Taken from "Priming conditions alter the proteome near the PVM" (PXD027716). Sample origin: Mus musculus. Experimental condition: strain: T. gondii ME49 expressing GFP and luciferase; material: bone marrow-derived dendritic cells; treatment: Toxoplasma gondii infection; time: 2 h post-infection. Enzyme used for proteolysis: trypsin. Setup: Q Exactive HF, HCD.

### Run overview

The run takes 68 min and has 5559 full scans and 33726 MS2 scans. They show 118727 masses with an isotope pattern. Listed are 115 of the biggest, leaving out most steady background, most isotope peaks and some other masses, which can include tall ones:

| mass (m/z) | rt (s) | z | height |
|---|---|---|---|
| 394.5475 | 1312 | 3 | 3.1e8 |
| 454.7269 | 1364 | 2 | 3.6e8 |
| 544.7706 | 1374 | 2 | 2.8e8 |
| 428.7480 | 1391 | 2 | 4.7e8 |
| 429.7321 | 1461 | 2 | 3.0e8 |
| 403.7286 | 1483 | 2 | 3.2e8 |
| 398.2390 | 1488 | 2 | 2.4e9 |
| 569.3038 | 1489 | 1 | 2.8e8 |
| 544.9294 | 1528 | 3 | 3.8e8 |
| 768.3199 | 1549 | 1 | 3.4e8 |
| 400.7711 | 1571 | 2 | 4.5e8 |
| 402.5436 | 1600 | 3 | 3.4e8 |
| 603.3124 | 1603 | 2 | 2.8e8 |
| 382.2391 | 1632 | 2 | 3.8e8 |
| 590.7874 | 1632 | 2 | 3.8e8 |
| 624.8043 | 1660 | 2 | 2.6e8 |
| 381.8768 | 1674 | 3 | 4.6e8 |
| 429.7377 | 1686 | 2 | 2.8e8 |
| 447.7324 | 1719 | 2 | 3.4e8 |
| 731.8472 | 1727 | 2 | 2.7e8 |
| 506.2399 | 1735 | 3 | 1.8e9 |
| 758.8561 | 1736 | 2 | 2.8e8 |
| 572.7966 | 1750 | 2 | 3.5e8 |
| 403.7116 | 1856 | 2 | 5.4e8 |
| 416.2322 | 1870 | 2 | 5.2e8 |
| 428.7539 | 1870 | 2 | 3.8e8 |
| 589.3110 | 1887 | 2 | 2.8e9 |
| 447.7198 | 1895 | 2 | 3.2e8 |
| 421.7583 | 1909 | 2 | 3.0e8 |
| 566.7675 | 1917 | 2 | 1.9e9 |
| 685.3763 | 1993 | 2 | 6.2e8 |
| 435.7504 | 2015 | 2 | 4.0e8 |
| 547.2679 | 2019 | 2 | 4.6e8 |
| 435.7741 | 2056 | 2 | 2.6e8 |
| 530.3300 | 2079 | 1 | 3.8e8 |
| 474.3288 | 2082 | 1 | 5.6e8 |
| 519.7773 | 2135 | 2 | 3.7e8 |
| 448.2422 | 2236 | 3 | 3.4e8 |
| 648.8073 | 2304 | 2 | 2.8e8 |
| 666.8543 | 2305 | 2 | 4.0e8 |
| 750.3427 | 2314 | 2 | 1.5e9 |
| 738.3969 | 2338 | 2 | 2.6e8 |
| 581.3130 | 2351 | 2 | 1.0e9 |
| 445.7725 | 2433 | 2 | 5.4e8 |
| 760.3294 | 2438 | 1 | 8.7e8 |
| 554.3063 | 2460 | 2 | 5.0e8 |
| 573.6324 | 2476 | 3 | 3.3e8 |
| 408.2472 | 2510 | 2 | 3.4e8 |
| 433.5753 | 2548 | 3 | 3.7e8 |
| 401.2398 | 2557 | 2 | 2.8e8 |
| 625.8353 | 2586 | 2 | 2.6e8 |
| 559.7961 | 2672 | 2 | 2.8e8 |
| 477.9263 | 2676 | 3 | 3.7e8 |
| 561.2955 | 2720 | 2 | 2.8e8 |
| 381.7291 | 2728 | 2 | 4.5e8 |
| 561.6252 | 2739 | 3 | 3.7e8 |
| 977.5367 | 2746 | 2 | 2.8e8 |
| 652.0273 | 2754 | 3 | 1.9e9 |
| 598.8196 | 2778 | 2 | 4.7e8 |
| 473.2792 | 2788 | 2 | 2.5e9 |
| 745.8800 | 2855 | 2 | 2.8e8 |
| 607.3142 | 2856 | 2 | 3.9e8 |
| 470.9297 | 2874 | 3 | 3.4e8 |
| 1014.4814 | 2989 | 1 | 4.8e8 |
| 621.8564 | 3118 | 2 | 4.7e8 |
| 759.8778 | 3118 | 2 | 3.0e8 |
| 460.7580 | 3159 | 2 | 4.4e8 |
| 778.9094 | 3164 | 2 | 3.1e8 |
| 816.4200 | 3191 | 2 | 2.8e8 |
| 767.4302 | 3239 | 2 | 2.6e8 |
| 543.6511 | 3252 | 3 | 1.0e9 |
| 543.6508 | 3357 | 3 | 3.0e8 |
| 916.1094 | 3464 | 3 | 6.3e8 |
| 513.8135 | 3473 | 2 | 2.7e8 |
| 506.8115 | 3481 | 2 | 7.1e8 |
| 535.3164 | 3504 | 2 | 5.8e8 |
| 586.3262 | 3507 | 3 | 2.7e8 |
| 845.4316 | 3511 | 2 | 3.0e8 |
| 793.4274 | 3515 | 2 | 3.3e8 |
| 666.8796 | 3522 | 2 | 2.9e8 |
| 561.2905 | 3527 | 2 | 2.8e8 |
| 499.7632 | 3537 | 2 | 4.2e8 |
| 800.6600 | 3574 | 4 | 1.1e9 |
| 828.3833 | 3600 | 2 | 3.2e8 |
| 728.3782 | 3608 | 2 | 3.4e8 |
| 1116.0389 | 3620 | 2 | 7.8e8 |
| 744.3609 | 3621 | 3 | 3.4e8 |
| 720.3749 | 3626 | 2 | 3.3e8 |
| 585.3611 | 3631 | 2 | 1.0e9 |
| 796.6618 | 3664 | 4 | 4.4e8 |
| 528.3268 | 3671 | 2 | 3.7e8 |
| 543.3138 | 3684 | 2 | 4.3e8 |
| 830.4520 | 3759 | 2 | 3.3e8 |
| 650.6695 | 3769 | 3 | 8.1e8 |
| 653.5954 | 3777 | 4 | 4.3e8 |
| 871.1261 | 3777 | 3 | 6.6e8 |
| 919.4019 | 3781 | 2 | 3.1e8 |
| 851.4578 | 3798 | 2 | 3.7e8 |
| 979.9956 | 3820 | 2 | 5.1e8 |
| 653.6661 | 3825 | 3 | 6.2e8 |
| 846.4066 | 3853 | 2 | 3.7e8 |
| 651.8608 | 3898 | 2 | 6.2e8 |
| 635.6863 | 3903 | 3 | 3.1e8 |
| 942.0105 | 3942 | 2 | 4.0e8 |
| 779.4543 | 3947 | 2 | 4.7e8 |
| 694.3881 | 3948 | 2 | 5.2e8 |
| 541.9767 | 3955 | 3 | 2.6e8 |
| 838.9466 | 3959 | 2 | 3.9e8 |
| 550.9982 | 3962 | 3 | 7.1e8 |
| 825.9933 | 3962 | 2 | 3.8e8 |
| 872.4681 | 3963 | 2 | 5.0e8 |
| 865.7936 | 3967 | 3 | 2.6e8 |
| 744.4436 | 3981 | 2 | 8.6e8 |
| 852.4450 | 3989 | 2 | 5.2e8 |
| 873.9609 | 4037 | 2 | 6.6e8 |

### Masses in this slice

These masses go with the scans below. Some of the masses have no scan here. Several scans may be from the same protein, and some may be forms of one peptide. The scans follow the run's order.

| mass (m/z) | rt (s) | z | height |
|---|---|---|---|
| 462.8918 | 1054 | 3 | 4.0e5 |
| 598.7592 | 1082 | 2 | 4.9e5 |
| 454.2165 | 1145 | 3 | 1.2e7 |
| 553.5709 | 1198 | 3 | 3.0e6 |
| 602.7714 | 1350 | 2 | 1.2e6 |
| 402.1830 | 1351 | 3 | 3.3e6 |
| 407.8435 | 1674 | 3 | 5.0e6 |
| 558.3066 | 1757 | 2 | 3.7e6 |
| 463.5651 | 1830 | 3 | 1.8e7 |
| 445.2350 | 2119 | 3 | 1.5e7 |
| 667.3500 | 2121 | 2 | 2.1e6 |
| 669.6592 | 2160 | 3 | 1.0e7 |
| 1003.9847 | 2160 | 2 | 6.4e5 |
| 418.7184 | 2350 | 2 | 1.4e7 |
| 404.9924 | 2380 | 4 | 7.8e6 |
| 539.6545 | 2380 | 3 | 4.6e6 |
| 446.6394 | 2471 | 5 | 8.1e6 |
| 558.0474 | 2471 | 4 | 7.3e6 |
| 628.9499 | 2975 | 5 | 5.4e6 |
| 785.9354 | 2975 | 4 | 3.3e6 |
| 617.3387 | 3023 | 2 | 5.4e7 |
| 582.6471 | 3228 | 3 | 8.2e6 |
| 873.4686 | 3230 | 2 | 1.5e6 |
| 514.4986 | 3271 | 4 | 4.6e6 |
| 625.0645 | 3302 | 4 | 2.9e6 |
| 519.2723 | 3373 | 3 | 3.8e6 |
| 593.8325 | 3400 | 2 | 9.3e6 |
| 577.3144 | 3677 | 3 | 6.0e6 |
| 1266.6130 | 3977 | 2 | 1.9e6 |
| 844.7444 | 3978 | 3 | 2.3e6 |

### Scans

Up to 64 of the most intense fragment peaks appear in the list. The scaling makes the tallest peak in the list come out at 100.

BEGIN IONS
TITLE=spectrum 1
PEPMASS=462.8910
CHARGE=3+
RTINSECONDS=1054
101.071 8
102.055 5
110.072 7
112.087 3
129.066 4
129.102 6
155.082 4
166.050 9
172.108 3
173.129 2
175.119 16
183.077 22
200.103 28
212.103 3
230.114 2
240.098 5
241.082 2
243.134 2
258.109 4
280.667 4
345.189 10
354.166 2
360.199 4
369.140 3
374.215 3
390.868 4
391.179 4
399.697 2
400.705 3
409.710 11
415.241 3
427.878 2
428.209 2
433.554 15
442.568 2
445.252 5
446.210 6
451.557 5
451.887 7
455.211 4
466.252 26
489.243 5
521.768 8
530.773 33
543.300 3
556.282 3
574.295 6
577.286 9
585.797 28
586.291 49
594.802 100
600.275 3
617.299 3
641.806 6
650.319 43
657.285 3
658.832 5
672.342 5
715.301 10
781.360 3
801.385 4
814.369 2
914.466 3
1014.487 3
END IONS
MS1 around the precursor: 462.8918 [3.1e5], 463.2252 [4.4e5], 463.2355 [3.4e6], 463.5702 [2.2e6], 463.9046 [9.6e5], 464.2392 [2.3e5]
Explained peaks:
- immonium Q, 101.071
- immonium E, 102.055
- immonium R-NH3, 112.087
- y1, 175.119
- y3, 360.199
- y4, 489.243
- y5-NH3, 600.275
- y5, 617.299
- y11-NH3²⁺, 641.806
- y11²⁺, 650.319
- b6, 657.285
Peptide matches: {"SKNPDDLQEANR": "90%"}
Protein: ADP-ribosylation factor-binding protein GGA3 (Gga3, Q8BMI3)

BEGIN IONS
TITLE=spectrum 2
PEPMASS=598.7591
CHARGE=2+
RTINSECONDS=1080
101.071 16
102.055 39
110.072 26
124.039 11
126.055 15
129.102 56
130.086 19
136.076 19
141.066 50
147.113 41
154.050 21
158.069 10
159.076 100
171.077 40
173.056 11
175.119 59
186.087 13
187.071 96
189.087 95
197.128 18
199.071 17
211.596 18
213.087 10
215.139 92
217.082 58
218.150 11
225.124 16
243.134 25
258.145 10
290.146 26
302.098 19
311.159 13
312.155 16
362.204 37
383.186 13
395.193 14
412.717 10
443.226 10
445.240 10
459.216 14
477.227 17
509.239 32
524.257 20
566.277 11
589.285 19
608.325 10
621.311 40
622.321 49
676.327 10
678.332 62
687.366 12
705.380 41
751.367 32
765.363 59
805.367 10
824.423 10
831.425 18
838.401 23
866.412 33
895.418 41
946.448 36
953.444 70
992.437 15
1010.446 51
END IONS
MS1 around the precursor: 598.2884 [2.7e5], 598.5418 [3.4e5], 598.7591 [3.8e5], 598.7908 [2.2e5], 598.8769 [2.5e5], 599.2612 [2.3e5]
Explained peaks:
- immonium Q, 101.071
- immonium E, 102.055
- y1-H2O, 129.102
- y1-NH3, 130.086
- y1, 147.113
- a2, 159.076
- b2, 187.071
- y2-NH3, 258.145
- b3, 302.098
- y3, 362.204
- y4-CH4SO, 445.240
- y4, 509.239
- y5, 622.321
- y6-CH4SO, 687.366
- y6, 751.367
- y8-CH4SO, 831.425
- y7, 838.401
- y8, 895.418
- y9-CH4SO, 946.448
- y9-H2O, 992.437
- y9, 1010.446
Peptide matches: {"GEDGSELM[Oxidation]SQK": "99%"}
Protein: Nuclear transcription factor, X-box binding-like 1 (Nfxl1, E9Q8I7)
Probably mixed in: ELSTSGPPHDR, charge 2, m/z 598.29; its peaks: y1 175.119, b2 243.134, y2 290.146, y4 524.257, y5 621.311, y6 678.332, y7 765.363, y8 866.412, y9 953.444

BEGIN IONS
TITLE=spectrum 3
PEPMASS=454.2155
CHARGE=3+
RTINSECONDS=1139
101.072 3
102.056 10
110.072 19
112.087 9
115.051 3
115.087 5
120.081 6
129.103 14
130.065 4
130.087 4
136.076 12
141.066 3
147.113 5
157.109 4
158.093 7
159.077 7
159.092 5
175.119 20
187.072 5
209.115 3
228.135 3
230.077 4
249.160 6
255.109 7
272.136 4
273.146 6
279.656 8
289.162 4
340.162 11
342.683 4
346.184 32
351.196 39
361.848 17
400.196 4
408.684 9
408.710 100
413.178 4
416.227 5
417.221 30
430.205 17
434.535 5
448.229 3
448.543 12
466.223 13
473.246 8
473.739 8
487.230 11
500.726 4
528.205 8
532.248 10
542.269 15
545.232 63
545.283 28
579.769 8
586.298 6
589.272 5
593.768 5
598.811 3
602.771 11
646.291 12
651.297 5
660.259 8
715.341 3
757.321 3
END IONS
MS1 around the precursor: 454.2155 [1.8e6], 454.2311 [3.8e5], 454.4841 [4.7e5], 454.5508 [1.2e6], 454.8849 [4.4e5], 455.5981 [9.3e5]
Explained peaks:
- immonium R-NH3, 112.087
- int. GT-H2O, 141.066
- y1-H2O, 157.109
- b3²⁺, 158.093
- int. GT, 159.077
- immonium W, 159.092
- y1, 175.119
- int. DR, 272.136
- y4²⁺, 273.146
- y5-NH3²⁺, 342.683
- y5²⁺, 351.196
- y6-NH3²⁺, 400.196
- b7²⁺, 408.684
- y6²⁺, 408.710
- b4-NH3, 413.178
- b4, 430.205
- y3, 448.229
- precursor-NH3³⁺, 448.543
- y7²⁺, 466.223
- b9²⁺, 500.726
- b5-NH3, 528.205
- b5, 545.232
- y4, 545.283
- b10²⁺, 593.768
- y10²⁺, 602.771
- b6, 660.259
Peptide matches: {"RGTDDDRPSWR": "98%"}
Protein: Eukaryotic translation initiation factor 3 subunit A (Eif3a, P23116)

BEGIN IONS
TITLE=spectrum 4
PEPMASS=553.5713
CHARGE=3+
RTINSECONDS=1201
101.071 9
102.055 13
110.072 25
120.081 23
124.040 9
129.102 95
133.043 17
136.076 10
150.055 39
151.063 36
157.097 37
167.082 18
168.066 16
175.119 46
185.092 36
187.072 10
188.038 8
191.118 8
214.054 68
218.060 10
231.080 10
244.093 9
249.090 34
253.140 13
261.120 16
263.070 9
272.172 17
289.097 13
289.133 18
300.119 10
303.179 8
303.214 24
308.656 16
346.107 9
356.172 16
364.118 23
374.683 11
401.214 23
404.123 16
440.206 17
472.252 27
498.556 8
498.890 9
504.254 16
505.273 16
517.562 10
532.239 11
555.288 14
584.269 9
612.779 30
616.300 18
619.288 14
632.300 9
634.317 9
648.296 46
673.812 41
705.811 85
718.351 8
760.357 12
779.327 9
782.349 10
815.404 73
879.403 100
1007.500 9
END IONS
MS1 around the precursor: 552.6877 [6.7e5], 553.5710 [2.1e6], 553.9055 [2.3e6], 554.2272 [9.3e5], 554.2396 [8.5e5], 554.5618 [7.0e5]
Explained peaks:
- immonium E, 102.055
- immonium C(cam), 133.043
- immonium Y, 136.076
- y1, 175.119
- b2-CH4SO, 185.092
- b2-H2O, 231.080
- int. DAG, 244.093
- b2, 249.090
- int. AGC[Carbamidomethyl], 289.097
- b3-CH4SO, 300.119
- b3-H2O, 346.107
- b3, 364.118
- y3, 401.214
- int. DAGC[Carbamidomethyl], 404.123
- y7²⁺, 440.206
- y4, 472.252
- y8²⁺, 504.254
- precursor-CH4SO³⁺, 532.239
- y5-CH4SO, 555.288
- y9²⁺, 584.269
- y10²⁺, 612.779
- y11-CH4SO²⁺, 616.300
- y5, 619.288
- y11²⁺, 648.296
- y12-CH4SO²⁺, 673.812
- y12²⁺, 705.811
- y6-CH4SO, 718.351
- y13²⁺, 779.327
- y6, 782.349
- y7-CH4SO, 815.404
- y7, 879.403
- y8, 1007.500
Peptide matches: {"TM[Oxidation]DAGC[Carbamidomethyl]KPYM[Oxidation]APER": "99%"}
Protein: Dual specificity mitogen-activated protein kinase kinase 3 (Map2k3, O09110)

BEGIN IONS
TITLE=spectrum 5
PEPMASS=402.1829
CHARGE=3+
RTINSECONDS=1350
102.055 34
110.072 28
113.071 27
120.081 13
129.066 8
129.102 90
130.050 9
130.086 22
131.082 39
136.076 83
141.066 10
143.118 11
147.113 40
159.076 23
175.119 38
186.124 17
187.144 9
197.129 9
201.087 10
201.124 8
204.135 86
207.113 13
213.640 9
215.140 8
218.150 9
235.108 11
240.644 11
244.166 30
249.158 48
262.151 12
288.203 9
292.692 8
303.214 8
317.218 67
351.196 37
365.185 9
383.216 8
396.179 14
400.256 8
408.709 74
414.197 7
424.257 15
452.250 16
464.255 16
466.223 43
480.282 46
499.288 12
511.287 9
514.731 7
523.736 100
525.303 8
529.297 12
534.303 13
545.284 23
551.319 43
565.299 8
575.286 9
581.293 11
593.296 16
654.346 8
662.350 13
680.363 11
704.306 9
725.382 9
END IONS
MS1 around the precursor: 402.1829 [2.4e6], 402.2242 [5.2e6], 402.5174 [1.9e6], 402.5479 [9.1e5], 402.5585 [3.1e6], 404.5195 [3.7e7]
Against scan 3, the neutral mass is about 156.10 Da lighter. Shared peaks include that scan's y1, y4, y5²⁺, y6²⁺ and y7²⁺.
Explained peaks:
- a2, 131.082
- b2-H2O, 141.066
- b2, 159.076
- y1, 175.119
- y5²⁺, 351.196
- precursor-H2O³⁺, 396.179
- y6²⁺, 408.709
- y7²⁺, 466.223
- y8-H2O²⁺, 514.731
- y8²⁺, 523.736
- y4, 545.284
Peptide matches: {"GTDDDRPSWR": "99%"}
Protein: Eukaryotic translation initiation factor 3 subunit A (Eif3a, P23116)
Probably mixed in: LKQEIEVM[Oxidation]AK, charge 3, m/z 402.23; its peaks: y1 147.113, y2 218.150, y3 365.185, y4 464.255, b4 499.288, y5 593.296

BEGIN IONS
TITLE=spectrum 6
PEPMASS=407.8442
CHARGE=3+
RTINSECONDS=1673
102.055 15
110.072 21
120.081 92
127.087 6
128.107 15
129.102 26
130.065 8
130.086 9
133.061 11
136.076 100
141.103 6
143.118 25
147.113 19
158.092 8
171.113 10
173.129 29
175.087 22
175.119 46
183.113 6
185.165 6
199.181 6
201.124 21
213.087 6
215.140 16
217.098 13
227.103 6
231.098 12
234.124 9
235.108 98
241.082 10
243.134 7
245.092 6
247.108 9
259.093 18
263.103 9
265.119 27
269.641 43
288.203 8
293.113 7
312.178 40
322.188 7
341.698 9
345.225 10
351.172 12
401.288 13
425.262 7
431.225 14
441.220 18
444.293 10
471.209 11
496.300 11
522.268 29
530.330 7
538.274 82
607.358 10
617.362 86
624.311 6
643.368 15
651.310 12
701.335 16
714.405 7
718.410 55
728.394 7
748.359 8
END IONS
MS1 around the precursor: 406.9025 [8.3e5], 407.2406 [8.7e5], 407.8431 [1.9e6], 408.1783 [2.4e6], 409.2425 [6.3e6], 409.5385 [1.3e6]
Explained peaks:
- immonium E, 102.055
- immonium H, 110.072
- immonium F, 120.081
- immonium Y, 136.076
- y1-NH3, 158.092
- y1, 175.119
- int. PE, 227.103
- int. EE-CO, 231.098
- a2, 235.108
- int. EE-H2O, 241.082
- b2-H2O, 245.092
- int. EE, 259.093
- b2, 263.103
- int. EY-CO, 265.119
- y4²⁺, 269.641
- int. EY, 293.113
- y2, 312.178
- y5²⁺, 351.172
- y3, 441.220
- y7-H2O²⁺, 471.209
- y4, 538.274
- y5, 701.335
Peptide matches: {"DFEEYPEHR": "99%"}
Protein: Exportin-1 (Xpo1, Q6P5F9)

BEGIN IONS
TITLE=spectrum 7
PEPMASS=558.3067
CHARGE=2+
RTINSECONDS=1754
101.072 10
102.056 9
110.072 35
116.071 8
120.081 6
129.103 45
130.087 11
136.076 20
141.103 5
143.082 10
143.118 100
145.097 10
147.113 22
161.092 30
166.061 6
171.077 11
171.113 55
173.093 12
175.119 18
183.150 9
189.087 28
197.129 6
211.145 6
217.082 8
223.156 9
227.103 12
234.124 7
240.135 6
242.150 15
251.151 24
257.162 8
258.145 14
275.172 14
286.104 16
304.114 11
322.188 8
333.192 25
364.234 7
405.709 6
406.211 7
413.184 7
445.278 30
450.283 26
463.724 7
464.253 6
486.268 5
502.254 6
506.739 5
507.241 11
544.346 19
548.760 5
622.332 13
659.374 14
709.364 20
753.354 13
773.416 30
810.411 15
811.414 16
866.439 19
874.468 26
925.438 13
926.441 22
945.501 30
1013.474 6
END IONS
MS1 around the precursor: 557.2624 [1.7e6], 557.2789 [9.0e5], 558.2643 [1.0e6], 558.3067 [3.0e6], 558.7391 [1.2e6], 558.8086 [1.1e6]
Explained peaks:
- immonium Q, 101.072
- y1-H2O, 129.103
- y1-NH3, 130.087
- a2, 143.118
- y1, 147.113
- b2, 171.113
- b3, 242.150
- y2-H2O, 257.162
- y2-NH3, 258.145
- y2, 275.172
- y4, 445.278
- y9-H2O²⁺, 464.253
- y5, 544.346
- y6, 659.374
- y7, 773.416
- y8, 874.468
- y9, 945.501
Peptide matches: {"GIATNDVGIQK": "99%"}
Protein: Electron transfer flavoprotein-ubiquinone oxidoreductase, mitochondrial (Etfdh, Q921G7)

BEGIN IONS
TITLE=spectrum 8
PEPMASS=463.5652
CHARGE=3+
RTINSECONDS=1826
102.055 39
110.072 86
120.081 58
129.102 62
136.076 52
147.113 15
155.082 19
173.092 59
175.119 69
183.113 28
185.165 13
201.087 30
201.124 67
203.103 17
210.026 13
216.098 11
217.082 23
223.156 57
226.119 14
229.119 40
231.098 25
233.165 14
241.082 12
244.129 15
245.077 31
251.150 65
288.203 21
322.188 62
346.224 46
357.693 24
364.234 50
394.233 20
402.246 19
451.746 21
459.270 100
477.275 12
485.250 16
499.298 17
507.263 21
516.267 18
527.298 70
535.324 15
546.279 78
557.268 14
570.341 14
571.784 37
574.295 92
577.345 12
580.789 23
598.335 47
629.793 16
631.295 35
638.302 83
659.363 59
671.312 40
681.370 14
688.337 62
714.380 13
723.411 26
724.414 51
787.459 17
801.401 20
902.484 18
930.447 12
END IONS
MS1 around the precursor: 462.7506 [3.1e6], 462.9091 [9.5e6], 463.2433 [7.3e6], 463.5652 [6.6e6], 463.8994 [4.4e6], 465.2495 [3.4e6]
Explained peaks:
- immonium E, 102.055
- immonium H, 110.072
- immonium F, 120.081
- y1, 175.119
- a2, 201.124
- b2, 229.119
- y2, 322.188
- y6²⁺, 394.233
- y7²⁺, 451.746
- int. LSHF, 485.250
- y8-H2O²⁺, 507.263
- y8²⁺, 516.267
- y4, 546.279
- y9-H2O²⁺, 571.784
- y9²⁺, 580.789
- y10-NH3²⁺, 629.793
- y10²⁺, 638.302
- y5, 659.363
- y6, 787.459
- y7, 902.484
- b8, 930.447
Peptide matches: {"LDEEDKLSHFR": "99%"}
Protein: Kynureninase (Kynu, Q9CXF0)

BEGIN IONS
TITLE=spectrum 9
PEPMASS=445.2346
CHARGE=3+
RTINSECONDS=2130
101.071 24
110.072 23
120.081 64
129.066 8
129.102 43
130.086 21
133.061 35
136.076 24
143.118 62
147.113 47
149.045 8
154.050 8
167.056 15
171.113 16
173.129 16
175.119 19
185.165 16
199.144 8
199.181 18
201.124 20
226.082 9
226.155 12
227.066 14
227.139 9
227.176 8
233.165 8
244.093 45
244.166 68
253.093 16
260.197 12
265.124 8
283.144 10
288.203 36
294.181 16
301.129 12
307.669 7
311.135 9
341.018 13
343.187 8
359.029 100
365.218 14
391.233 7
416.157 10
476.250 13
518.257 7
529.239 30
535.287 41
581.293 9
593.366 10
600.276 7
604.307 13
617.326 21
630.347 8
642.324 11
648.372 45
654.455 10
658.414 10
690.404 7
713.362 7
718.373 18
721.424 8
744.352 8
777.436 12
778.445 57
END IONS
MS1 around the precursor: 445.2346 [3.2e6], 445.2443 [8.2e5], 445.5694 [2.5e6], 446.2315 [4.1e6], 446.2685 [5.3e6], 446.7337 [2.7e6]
Explained peaks:
- immonium Q, 101.071
- immonium H, 110.072
- immonium F, 120.081
- y1-H2O, 129.102
- y1-NH3, 130.086
- immonium Y, 136.076
- y1, 147.113
- b4²⁺, 265.124
- y2, 294.181
- y3, 365.218
- int. YHD, 416.157
- y4-NH3, 476.250
- b4, 529.239
- y5-NH3, 604.307
- b5, 642.324
- b6, 713.362
Peptide matches: {"LYHDIAQQAFK": "99%"}
Protein: Eukaryotic translation initiation factor 3 subunit A (Eif3a, P23116)

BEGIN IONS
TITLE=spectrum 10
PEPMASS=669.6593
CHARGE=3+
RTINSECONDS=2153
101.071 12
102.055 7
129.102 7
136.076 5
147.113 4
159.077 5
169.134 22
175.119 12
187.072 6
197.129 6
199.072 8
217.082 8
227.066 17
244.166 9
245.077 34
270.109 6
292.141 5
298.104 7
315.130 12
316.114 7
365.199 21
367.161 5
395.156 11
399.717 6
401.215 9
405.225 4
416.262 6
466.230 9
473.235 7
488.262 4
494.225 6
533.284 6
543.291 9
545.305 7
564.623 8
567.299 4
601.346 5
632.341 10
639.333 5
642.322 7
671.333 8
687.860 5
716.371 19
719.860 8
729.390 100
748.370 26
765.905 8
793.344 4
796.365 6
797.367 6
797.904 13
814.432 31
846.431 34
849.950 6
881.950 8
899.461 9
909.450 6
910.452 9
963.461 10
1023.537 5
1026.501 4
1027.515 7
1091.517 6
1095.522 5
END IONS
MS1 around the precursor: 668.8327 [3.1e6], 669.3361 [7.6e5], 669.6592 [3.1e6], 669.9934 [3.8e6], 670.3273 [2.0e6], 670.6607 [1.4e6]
Explained peaks:
- immonium Q, 101.071
- a1, 102.055
- int. DA-CO, 159.077
- int. PV-CO, 169.134
- y1, 175.119
- int. DA, 187.072
- int. PV, 197.129
- a2, 217.082
- b2-H2O, 227.066
- b2, 245.077
- int. GPH, 292.141
- b3-H2O, 298.104
- b3, 316.114
- y6²⁺, 365.199
- b4-H2O, 395.156
- int. GPHL, 405.225
- y3, 416.262
- int. PVGPH, 488.262
- b5-H2O, 494.225
- y4, 545.305
- y15³⁺, 564.623
- int. PVGPHL, 601.346
- y5, 632.341
- y11-CH4SO²⁺, 639.333
- y11²⁺, 671.333
- y12-CH4SO²⁺, 687.860
- y13-CH4SO²⁺, 716.371
- y12²⁺, 719.860
- y6, 729.390
- y13²⁺, 748.370
- y14-CH4SO²⁺, 765.905
- y14²⁺, 797.904
- y15-CH4SO²⁺, 814.432
- y15²⁺, 846.431
- y16-CH4SO²⁺, 849.950
- y16²⁺, 881.950
- y8-CH4SO, 899.461
- y8, 963.461
- b10-H2O, 1026.501
- y9-CH4SO, 1027.515
- y9, 1091.517
Peptide matches: {"EDAPVGPHLQSM[Oxidation]PSEQIR": "99%"}
Protein: Eukaryotic translation initiation factor 3 subunit A (Eif3a, P23116)

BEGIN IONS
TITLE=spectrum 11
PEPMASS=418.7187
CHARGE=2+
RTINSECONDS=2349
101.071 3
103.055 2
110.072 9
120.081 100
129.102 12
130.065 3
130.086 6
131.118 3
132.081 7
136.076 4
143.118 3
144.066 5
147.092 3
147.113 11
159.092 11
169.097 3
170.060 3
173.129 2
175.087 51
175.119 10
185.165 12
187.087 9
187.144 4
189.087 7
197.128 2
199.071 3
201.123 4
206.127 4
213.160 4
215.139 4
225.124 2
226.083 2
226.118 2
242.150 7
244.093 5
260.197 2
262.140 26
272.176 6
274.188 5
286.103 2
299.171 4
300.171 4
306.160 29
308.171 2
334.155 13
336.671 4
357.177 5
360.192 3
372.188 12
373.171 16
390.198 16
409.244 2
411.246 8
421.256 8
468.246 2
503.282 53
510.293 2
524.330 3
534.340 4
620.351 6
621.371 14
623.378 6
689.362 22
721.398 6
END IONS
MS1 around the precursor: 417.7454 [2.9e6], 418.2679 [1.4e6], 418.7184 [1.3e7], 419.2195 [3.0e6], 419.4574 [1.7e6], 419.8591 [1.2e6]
Explained peaks:
- immonium F, 120.081
- y1, 175.119
- a2, 201.123
- y6, 721.398
Peptide matches: {"DITNAFR": "30%", "DGELFVR as its M+1 isotope": "10%", "another sequence or form": "60%"}
The fragments do not clearly separate these candidates.
Protein: Protein prenyltransferase alpha subunit repeat containing 1 (Ptar1, A0A494B9V8), if the peptide is right

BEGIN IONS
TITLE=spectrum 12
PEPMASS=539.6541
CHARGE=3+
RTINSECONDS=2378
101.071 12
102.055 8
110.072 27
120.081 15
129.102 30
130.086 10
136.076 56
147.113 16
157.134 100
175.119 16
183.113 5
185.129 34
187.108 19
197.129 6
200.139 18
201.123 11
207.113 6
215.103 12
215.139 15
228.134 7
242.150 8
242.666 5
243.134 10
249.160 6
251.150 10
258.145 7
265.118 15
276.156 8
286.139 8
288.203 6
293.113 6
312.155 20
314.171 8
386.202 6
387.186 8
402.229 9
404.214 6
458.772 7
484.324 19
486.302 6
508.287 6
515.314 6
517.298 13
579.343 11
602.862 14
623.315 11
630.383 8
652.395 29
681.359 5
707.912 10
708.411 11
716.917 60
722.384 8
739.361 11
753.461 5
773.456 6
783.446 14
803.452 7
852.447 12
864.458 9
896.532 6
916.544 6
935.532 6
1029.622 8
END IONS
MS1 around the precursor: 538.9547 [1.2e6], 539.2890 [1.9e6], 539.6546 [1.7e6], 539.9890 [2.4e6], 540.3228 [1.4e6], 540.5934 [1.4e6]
Explained peaks:
- immonium Q, 101.071
- immonium E, 102.055
- immonium H, 110.072
- y1-H2O, 129.102
- y1-NH3, 130.086
- y1, 147.113
- a2, 157.134
- b2, 185.129
- int. LE-CO, 215.139
- int. LQ, 242.150
- int. LE, 243.134
- int. HI, 251.150
- y2-H2O, 258.145
- y2, 276.156
- b3, 314.171
- y3-H2O, 386.202
- y3-NH3, 387.186
- y3, 404.214
- y4, 517.298
- y10²⁺, 602.862
- y5, 630.383
- y11²⁺, 652.395
- y12-H2O²⁺, 707.912
- y12-NH3²⁺, 708.411
- y12²⁺, 716.917
- y13²⁺, 773.456
- y8, 935.532
Peptide matches: {"ALEVIRPAHILQEK": "98%"}
Protein: Eukaryotic translation initiation factor 3 subunit A (Eif3a, P23116)

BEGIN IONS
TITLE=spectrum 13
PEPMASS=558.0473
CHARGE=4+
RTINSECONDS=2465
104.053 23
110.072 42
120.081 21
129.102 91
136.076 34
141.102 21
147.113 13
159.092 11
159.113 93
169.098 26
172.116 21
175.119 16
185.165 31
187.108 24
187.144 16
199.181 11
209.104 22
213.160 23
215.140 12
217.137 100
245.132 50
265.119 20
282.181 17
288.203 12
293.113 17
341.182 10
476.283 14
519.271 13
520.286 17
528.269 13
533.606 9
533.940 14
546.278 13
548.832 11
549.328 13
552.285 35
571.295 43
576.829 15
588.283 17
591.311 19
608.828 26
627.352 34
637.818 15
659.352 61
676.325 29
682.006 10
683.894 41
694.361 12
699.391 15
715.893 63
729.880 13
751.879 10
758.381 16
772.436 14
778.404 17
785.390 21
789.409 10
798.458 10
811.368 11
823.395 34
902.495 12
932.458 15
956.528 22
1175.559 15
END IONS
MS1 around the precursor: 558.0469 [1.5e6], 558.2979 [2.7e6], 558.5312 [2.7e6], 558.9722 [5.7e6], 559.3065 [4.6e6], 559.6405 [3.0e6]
Explained peaks:
- immonium H, 110.072
- immonium F, 120.081
- immonium W, 159.092
- y1, 175.119
- b2, 209.104
- y4, 476.283
- y14³⁺, 519.271
- b5-H2O, 528.269
- b5, 546.278
- y10²⁺, 588.283
- y5, 591.311
- y11²⁺, 637.818
- y12²⁺, 694.361
- y13²⁺, 729.880
- y14²⁺, 778.404
- y7, 785.390
- y8, 932.458
- y10, 1175.559
Peptide matches: {"HAHTVKPALVGWFGHDLSTR": "99%"}
Protein: Kynureninase (Kynu, Q9CXF0)

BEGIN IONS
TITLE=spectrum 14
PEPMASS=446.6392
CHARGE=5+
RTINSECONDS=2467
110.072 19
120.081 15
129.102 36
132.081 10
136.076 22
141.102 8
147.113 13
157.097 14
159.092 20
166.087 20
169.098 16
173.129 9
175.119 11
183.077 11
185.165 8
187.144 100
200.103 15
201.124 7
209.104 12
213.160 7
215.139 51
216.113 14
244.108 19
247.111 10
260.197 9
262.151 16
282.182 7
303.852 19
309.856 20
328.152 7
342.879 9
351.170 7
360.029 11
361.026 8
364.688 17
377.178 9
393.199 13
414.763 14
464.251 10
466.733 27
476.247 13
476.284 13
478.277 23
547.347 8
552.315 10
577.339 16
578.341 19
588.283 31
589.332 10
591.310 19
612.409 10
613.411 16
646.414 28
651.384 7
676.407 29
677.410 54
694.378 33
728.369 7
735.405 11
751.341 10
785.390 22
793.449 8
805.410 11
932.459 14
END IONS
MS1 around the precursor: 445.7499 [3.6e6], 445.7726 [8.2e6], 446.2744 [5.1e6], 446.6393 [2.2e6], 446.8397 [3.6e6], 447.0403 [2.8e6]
Same neutral mass as scan 13, in a different charge state and at about the same time. Recurring here: scan 13's b2, y1, y4, y5, y7, y8 and y10²⁺.
Explained peaks:
- immonium H, 110.072
- immonium F, 120.081
- immonium W, 159.092
- y1, 175.119
- b2, 209.104
- int. PAL, 282.182
- b3-H2O, 328.152
- y6²⁺, 364.688
- y7²⁺, 393.199
- y8²⁺, 466.733
- y4, 476.284
- b9²⁺, 478.277
- y10²⁺, 588.283
- y5, 591.310
- y6, 728.369
- y7, 785.390
- y8, 932.459
Peptide matches: {"HAHTVKPALVGWFGHDLSTR": "90%"}
Protein: Kynureninase (Kynu, Q9CXF0)
Probably mixed in: TLVLLM[Oxidation]GK, charge 2, m/z 445.77; its peaks: y1 147.113, b2 215.139, y3 351.170, y4 464.251, y5 577.339, y6 676.407

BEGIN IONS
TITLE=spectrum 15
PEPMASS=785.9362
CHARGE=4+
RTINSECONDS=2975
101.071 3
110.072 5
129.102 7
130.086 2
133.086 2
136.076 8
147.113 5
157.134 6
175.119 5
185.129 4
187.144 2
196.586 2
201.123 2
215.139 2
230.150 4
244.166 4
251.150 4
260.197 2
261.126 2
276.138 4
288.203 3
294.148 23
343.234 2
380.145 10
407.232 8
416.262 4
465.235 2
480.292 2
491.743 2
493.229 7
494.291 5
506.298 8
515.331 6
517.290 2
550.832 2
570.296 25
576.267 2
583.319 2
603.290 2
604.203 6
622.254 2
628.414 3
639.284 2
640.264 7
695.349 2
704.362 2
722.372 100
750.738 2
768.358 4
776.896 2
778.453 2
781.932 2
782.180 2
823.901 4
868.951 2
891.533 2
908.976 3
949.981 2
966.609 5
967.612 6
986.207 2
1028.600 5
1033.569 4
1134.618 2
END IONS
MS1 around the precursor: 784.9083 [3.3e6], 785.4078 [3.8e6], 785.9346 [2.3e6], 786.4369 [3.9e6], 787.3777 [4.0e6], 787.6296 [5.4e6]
Explained peaks:
- immonium Q, 101.071
- immonium H, 110.072
- y1-H2O, 129.102
- y1-NH3, 130.086
- immonium Y, 136.076
- y1, 147.113
- a2, 157.134
- b2, 185.129
- y2, 260.197
- b10²⁺, 550.832
- b19³⁺, 750.738
- y7, 778.453
- y8, 891.533
- y25³⁺, 986.207
Peptide matches: {"ALEVIRPAHILQEKEEQHQLAVNAYLK": "90%"}
Protein: Eukaryotic translation initiation factor 3 subunit A (Eif3a, P23116)

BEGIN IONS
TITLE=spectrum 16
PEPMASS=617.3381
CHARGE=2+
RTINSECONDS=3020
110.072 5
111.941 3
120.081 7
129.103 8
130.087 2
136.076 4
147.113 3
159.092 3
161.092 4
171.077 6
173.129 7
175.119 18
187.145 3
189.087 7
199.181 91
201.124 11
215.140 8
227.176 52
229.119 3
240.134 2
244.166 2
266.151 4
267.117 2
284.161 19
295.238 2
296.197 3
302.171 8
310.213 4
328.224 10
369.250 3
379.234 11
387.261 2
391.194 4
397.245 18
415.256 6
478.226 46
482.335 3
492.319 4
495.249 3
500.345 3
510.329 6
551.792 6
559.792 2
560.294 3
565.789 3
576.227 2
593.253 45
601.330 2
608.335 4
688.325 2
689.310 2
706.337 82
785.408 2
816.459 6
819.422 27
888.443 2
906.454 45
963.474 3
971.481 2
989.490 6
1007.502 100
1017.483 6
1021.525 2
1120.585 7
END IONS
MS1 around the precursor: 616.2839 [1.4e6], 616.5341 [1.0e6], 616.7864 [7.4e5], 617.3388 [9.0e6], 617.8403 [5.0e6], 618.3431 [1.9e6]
Explained peaks:
- int. TS-CO, 161.092
- int. TS-H2O, 171.077
- int. SI-CO, 173.129
- y1, 175.119
- int. LT-CO, 187.145
- int. TS, 189.087
- a2, 199.181
- int. SI, 201.124
- int. LT, 215.140
- b2, 227.176
- int. LD, 229.119
- int. LTS-H2O, 284.161
- int. LTS, 302.171
- b3-H2O, 310.213
- b3, 328.224
- a4, 387.261
- y3, 391.194
- b4-H2O, 397.245
- b4, 415.256
- y4, 478.226
- y9-H2O²⁺, 495.249
- b5-H2O, 510.329
- y10-H2O²⁺, 551.792
- y5-NH3, 576.227
- y5, 593.253
- precursor-H2O²⁺, 608.335
- y6-H2O, 688.325
- y6-NH3, 689.310
- y6, 706.337
- y7, 819.422
- y8-H2O, 888.443
- y8, 906.454
- y9-H2O, 989.490
- y9, 1007.502
- y10, 1120.585
Peptide matches: {"LLTSILDSSER": "99%"}
Protein: Kynureninase (Kynu, Q9CXF0)

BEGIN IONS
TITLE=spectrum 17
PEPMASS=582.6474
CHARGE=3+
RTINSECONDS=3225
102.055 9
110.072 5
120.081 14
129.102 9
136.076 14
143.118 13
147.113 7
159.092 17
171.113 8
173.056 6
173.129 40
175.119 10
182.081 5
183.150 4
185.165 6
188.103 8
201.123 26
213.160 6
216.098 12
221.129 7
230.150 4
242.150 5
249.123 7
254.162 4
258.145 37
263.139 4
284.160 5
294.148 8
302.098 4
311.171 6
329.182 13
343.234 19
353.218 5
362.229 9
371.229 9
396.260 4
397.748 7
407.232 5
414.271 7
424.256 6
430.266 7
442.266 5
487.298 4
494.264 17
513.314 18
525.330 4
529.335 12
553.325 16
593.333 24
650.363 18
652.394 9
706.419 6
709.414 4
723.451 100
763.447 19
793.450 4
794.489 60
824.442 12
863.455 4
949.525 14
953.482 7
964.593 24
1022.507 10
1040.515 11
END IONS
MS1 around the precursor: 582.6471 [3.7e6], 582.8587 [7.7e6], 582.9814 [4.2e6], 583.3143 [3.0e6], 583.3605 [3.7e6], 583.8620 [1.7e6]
Explained peaks:
- immonium E, 102.055
- y1-H2O, 129.102
- y1, 147.113
- immonium W, 159.092
- y2-CH4SO, 230.150
- b2, 254.162
- y2, 294.148
- y3-CH4SO, 343.234
- y3, 407.232
- y4-CH4SO, 430.266
- y4, 494.264
- a4, 525.330
- y5-CH4SO, 529.335
- b4, 553.325
- y5, 593.333
- b5, 652.394
- y6, 706.419
- b6, 709.414
- y7, 793.450
- b7, 824.442
- b8, 953.482
- b9-H2O, 1022.507
- b9, 1040.515
Peptide matches: {"RPWIVGDESIVSLM[Oxidation]K": "99%"}
Protein: Kynureninase (Kynu, Q9CXF0)
Probably mixed in: SLGIAPLPLQR, charge 2, m/z 582.86; its peaks: y1 175.119, b2 201.123, b3 258.145, b4 371.229, b5 442.266, y4 513.314, y6 723.451, y7 794.489, y9 964.593

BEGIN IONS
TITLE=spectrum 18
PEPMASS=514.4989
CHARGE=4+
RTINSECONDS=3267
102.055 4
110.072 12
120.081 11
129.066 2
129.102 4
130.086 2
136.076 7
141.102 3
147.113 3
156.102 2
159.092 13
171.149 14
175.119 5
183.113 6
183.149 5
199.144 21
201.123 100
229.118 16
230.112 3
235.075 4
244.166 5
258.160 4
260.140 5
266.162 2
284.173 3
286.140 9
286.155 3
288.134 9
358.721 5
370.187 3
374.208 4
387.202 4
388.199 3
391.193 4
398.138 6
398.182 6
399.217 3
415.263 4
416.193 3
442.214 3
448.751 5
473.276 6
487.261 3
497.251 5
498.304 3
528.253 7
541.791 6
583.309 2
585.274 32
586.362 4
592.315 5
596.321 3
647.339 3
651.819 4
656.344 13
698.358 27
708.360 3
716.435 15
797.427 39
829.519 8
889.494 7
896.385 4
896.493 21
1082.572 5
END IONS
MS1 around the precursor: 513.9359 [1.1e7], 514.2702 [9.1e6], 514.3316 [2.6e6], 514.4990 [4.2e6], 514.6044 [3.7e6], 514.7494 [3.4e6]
Explained peaks:
- immonium E, 102.055
- immonium H, 110.072
- immonium F, 120.081
- y1-H2O, 129.102
- y1-NH3, 130.086
- immonium Y, 136.076
- y1, 147.113
- b2, 235.075
- y2-H2O, 266.162
- y2, 284.173
- b3, 398.138
- y4, 498.304
- y10²⁺, 651.819
- y11²⁺, 708.360
- y7, 889.494
Peptide matches: {"M[Oxidation]SYLELM[Oxidation]EHPFFTLHK": "90%"}
Protein: Dual specificity mitogen-activated protein kinase kinase 3 (Map2k3, O09110)
Probably mixed in: DLGATWVVLGHSER, charge 3, m/z 513.94; its peaks: y1 175.119, b2 229.118, b3 286.140, y3 391.193, y4 528.253, y5 585.274, y6 698.358, y7 797.427, y8 896.493, y9 1082.572

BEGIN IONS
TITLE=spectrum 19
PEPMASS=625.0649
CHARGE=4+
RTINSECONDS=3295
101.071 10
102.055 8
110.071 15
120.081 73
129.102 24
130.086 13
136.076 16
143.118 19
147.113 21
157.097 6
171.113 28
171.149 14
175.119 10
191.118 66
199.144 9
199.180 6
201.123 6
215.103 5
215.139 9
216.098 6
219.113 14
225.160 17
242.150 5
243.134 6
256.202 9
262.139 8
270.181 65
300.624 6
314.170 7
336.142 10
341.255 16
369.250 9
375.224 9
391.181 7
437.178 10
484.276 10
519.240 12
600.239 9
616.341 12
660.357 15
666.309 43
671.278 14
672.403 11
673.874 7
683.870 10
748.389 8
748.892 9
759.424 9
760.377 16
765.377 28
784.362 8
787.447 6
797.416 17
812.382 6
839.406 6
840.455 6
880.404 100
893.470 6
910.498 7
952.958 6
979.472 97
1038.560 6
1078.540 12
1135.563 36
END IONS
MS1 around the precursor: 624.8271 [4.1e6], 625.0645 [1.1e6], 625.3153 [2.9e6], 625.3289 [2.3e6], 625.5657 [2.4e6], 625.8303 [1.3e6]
Explained peaks:
- immonium Q, 101.071
- immonium E, 102.055
- immonium H, 110.071
- immonium F, 120.081
- y1-H2O, 129.102
- y1-NH3, 130.086
- immonium Y, 136.076
- y1, 147.113
- a2, 191.118
- b2, 219.113
- int. AIE, 314.170
- y3, 375.224
- int. PSDH, 437.178
- int. PSDHY, 600.239
- y6, 660.357
- int. PSDHYA, 671.278
- y12²⁺, 683.870
- y13²⁺, 748.389
- y13²⁺+i, 748.892
- y20³⁺, 760.377
- y7, 797.416
- y15²⁺, 840.455
- y8-NH3, 893.470
- y8, 910.498
- y9, 1038.560
Peptide matches: {"AFPSDHYAIESQIQLHGLDVEK": "90%"}
Protein: Kynureninase (Kynu, Q9CXF0)
Probably mixed in: LGVVDVFQEDK, charge 2, m/z 624.83; its peaks: b2 171.113, y2 262.139, b3 270.181, b4 369.250, y3 391.181, b5 484.276, y4 519.240, y5 666.309, y6 765.377, y7 880.404, y8 979.472, y9 1078.540, y10 1135.563

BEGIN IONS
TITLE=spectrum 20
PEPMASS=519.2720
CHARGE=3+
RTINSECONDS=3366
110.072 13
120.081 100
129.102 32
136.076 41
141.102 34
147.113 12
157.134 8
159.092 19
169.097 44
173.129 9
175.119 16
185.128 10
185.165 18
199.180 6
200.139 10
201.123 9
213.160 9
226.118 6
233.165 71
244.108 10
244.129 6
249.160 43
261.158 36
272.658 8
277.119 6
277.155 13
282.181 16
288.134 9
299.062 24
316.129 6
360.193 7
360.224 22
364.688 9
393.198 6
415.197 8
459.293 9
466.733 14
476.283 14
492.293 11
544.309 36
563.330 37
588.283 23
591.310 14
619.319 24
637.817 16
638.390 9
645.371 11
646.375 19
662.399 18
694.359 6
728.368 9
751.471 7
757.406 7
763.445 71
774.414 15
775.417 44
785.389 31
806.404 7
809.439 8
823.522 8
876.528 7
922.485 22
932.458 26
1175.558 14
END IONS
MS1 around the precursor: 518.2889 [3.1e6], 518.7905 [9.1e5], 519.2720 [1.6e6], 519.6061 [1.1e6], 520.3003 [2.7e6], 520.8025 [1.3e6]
Against scan 14, the neutral mass is about 673.37 Da lighter. Recurring here: scan 14's y5, y6, y6²⁺, y7, y7²⁺, y8, y8²⁺ and y10²⁺.
Explained peaks:
- immonium H, 110.072
- immonium F, 120.081
- a2, 141.102
- immonium W, 159.092
- b2, 169.097
- y1, 175.119
- b3, 282.181
- y6²⁺, 364.688
- y7²⁺, 393.198
- y8²⁺, 466.733
- y4, 476.283
- y10²⁺, 588.283
- y5, 591.310
- y11²⁺, 637.817
- y12²⁺, 694.359
- y6, 728.368
- y7, 785.389
- y8, 932.458
- y10, 1175.558
Peptide matches: {"PALVGWFGHDLSTR": "99%"}
Protein: Kynureninase (Kynu, Q9CXF0)

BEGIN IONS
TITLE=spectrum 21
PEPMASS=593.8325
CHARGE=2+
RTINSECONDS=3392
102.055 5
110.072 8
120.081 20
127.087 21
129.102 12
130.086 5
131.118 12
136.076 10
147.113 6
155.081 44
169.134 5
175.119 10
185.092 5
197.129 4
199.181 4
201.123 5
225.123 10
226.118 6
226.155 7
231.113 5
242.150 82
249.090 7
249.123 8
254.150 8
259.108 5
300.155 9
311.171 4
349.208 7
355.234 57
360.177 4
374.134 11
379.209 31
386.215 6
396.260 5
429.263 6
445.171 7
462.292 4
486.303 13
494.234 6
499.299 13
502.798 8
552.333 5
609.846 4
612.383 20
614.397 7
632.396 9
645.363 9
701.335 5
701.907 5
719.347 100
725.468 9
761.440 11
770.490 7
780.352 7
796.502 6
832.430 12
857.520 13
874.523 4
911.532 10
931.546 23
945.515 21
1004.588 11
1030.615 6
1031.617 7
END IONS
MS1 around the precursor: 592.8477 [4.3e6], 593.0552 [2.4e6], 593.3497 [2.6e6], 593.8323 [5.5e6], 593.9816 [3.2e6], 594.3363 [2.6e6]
Explained peaks:
- immonium F, 120.081
- int. PG-CO, 127.087
- int. PG, 155.081
- y1, 175.119
- b2-NH3, 225.123
- int. PGA, 226.118
- b2, 242.150
- b3, 355.234
- y7²⁺, 360.177
- y3, 379.209
- y4, 494.234
- y7, 719.347
- y8, 832.430
- y9, 945.515
Peptide matches: {"LQLIPGAN[Deamidated]GFR": "99%"}
Protein: Kynureninase (Kynu, Q9CXF0)

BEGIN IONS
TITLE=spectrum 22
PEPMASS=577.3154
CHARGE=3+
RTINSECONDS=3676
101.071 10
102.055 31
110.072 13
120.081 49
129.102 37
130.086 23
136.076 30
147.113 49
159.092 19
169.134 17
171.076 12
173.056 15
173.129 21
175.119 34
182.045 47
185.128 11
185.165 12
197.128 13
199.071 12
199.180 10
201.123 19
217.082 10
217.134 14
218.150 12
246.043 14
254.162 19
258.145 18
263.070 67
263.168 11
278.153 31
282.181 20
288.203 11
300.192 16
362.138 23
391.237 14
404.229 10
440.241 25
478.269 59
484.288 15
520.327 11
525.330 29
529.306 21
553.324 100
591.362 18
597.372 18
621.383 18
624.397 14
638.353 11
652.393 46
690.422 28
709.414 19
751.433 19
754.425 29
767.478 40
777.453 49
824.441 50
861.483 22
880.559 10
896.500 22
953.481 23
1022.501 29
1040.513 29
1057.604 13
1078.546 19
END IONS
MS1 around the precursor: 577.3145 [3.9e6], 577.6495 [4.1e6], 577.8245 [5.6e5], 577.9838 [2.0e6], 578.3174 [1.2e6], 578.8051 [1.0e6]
Compared with scan 17, this peptide measures about 16.00 Da lighter. Shared peaks include that scan's b2, b4, b5, b6, b7, b8, b9 and y1. Shifted by that mass: scan 17's y2 to 278.153, y3 to 391.237, y4 to 478.269, y6 to 690.422, y7 to 777.453.
Explained peaks:
- immonium E, 102.055
- y1-H2O, 129.102
- y1-NH3, 130.086
- y1, 147.113
- immonium W, 159.092
- int. GD, 173.056
- int. SI-CO, 173.129
- int. ES-H2O, 199.071
- int. SI, 201.123
- int. ES, 217.082
- b2, 254.162
- y2, 278.153
- int. SIV-H2O, 282.181
- int. SIV, 300.192
- y3, 391.237
- b3, 440.241
- y4, 478.269
- a4, 525.330
- b4, 553.324
- a5, 624.397
- b5, 652.393
- y6, 690.422
- b6, 709.414
- y7, 777.453
- b7, 824.441
- b8, 953.481
- b9-H2O, 1022.501
- b9, 1040.513
- y10, 1078.546
Peptide matches: {"RPWIVGDESIVSLMK": "99%"}
Protein: Kynureninase (Kynu, Q9CXF0)

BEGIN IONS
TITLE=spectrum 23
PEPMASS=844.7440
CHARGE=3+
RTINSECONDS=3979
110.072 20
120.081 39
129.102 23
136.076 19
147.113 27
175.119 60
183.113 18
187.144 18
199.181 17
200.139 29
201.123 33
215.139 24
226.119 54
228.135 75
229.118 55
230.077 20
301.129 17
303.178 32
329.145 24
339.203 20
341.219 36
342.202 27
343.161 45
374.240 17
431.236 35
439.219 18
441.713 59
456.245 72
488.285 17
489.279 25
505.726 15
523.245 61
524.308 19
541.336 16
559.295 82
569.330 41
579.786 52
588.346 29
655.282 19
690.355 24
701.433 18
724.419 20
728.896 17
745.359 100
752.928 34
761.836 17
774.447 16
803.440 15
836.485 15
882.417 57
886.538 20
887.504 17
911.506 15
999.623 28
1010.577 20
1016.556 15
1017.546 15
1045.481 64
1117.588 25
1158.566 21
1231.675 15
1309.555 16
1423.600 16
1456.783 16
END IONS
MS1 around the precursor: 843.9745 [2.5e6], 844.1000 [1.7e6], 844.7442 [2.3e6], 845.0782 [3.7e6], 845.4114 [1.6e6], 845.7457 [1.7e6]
Explained peaks:
- immonium H, 110.072
- immonium Y, 136.076
- y1, 175.119
- int. IN-CO, 200.139
- a2, 201.123
- int. IN, 228.135
- b2, 229.118
- int. DN, 230.077
- int. YH, 301.129
- y2, 303.178
- int. DNV, 329.145
- int. INL, 341.219
- b3, 342.202
- int. DIN, 343.161
- y3, 431.236
- b4-NH3, 439.219
- y8²⁺, 441.713
- b4, 456.245
- y9²⁺, 523.245
- a5, 541.336
- y5, 559.295
- b5, 569.330
- y10²⁺, 579.786
- y11²⁺, 655.282
- y7, 745.359
- y13²⁺, 761.836
- y8, 882.417
- y9, 1045.481
- y10, 1158.566
- y11, 1309.555
- y12, 1423.600
Peptide matches: {"LDINLLDNVVNC[Trioxidation]LYHGEGAQQR": "90%"}
Protein: Exportin-1 (Xpo1, Q6P5F9)

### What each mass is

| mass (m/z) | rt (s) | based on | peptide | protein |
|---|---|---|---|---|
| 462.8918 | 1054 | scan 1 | SKNPDDLQEANR | Gga3 |
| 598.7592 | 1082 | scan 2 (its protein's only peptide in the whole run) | GEDGSELM[Oxidation]SQK | Nfxl1 (rests on one peptide) |
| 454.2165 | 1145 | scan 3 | RGTDDDRPSWR | Eif3a |
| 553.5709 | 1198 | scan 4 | TM[Oxidation]DAGC[Carbamidomethyl]KPYM[Oxidation]APER | Map2k3 |
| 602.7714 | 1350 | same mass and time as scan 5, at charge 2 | GTDDDRPSWR | Eif3a |
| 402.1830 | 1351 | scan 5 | GTDDDRPSWR | Eif3a |
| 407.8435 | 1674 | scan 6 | DFEEYPEHR | Xpo1 |
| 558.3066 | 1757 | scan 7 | GIATNDVGIQK | Etfdh |
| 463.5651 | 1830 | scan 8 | LDEEDKLSHFR | Kynu |
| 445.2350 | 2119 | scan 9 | LYHDIAQQAFK | Eif3a |
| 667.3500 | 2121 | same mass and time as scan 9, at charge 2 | LYHDIAQQAFK | Eif3a |
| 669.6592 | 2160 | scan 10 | EDAPVGPHLQSM[Oxidation]PSEQIR | Eif3a |
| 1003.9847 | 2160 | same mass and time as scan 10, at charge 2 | EDAPVGPHLQSM[Oxidation]PSEQIR | Eif3a |
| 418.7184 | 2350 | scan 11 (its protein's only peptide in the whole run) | DITNAFR (only a guess) | Ptar1, if the peptide is right (rests on one peptide) |
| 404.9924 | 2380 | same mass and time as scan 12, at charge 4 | ALEVIRPAHILQEK | Eif3a |
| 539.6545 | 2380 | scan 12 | ALEVIRPAHILQEK | Eif3a |
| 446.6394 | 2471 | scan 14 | HAHTVKPALVGWFGHDLSTR | Kynu |
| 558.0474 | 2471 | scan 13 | HAHTVKPALVGWFGHDLSTR | Kynu |
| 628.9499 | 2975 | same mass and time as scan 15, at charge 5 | ALEVIRPAHILQEKEEQHQLAVNAYLK | Eif3a |
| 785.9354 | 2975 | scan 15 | ALEVIRPAHILQEKEEQHQLAVNAYLK | Eif3a |
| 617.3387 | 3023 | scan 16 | LLTSILDSSER | Kynu |
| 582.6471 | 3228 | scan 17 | RPWIVGDESIVSLM[Oxidation]K | Kynu |
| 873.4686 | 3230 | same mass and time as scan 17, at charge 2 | RPWIVGDESIVSLM[Oxidation]K | Kynu |
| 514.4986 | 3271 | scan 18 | M[Oxidation]SYLELM[Oxidation]EHPFFTLHK | Map2k3 |
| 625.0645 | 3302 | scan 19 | AFPSDHYAIESQIQLHGLDVEK | Kynu |
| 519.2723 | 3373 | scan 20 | PALVGWFGHDLSTR | Kynu |
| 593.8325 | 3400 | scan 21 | LQLIPGAN[Deamidated]GFR | Kynu |
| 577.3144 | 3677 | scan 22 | RPWIVGDESIVSLMK | Kynu |
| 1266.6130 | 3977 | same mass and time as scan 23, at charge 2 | LDINLLDNVVNC[Trioxidation]LYHGEGAQQR | Xpo1 |
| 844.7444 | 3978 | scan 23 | LDINLLDNVVNC[Trioxidation]LYHGEGAQQR | Xpo1 |

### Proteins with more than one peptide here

- Scans 3, 5, 9, 10, 12 and 15: 6 peptides of Eukaryotic translation initiation factor 3 subunit A (Eif3a, P23116). These scans cover residues 173-183, 503-520, 533-559 and 980-990 of its 1344 residues.
- Scans 4 and 18: 2 peptides of Dual specificity mitogen-activated protein kinase kinase 3 (Map2k3, O09110). These scans cover residues 222-235 and 314-329 of its 347 residues.
- Scans 6 and 23: 2 peptides of Exportin-1 (Xpo1, Q6P5F9). These scans cover residues 23-44 and 837-845 of its 1071 residues.
- Scans 8, 13, 14, 16, 17, 19, 20, 21 and 22: 7 peptides of Kynureninase (Kynu, Q9CXF0). These scans cover residues 33-43, 107-121, 164-185, 294-313, 320-330 and 453-463 of its 464 residues.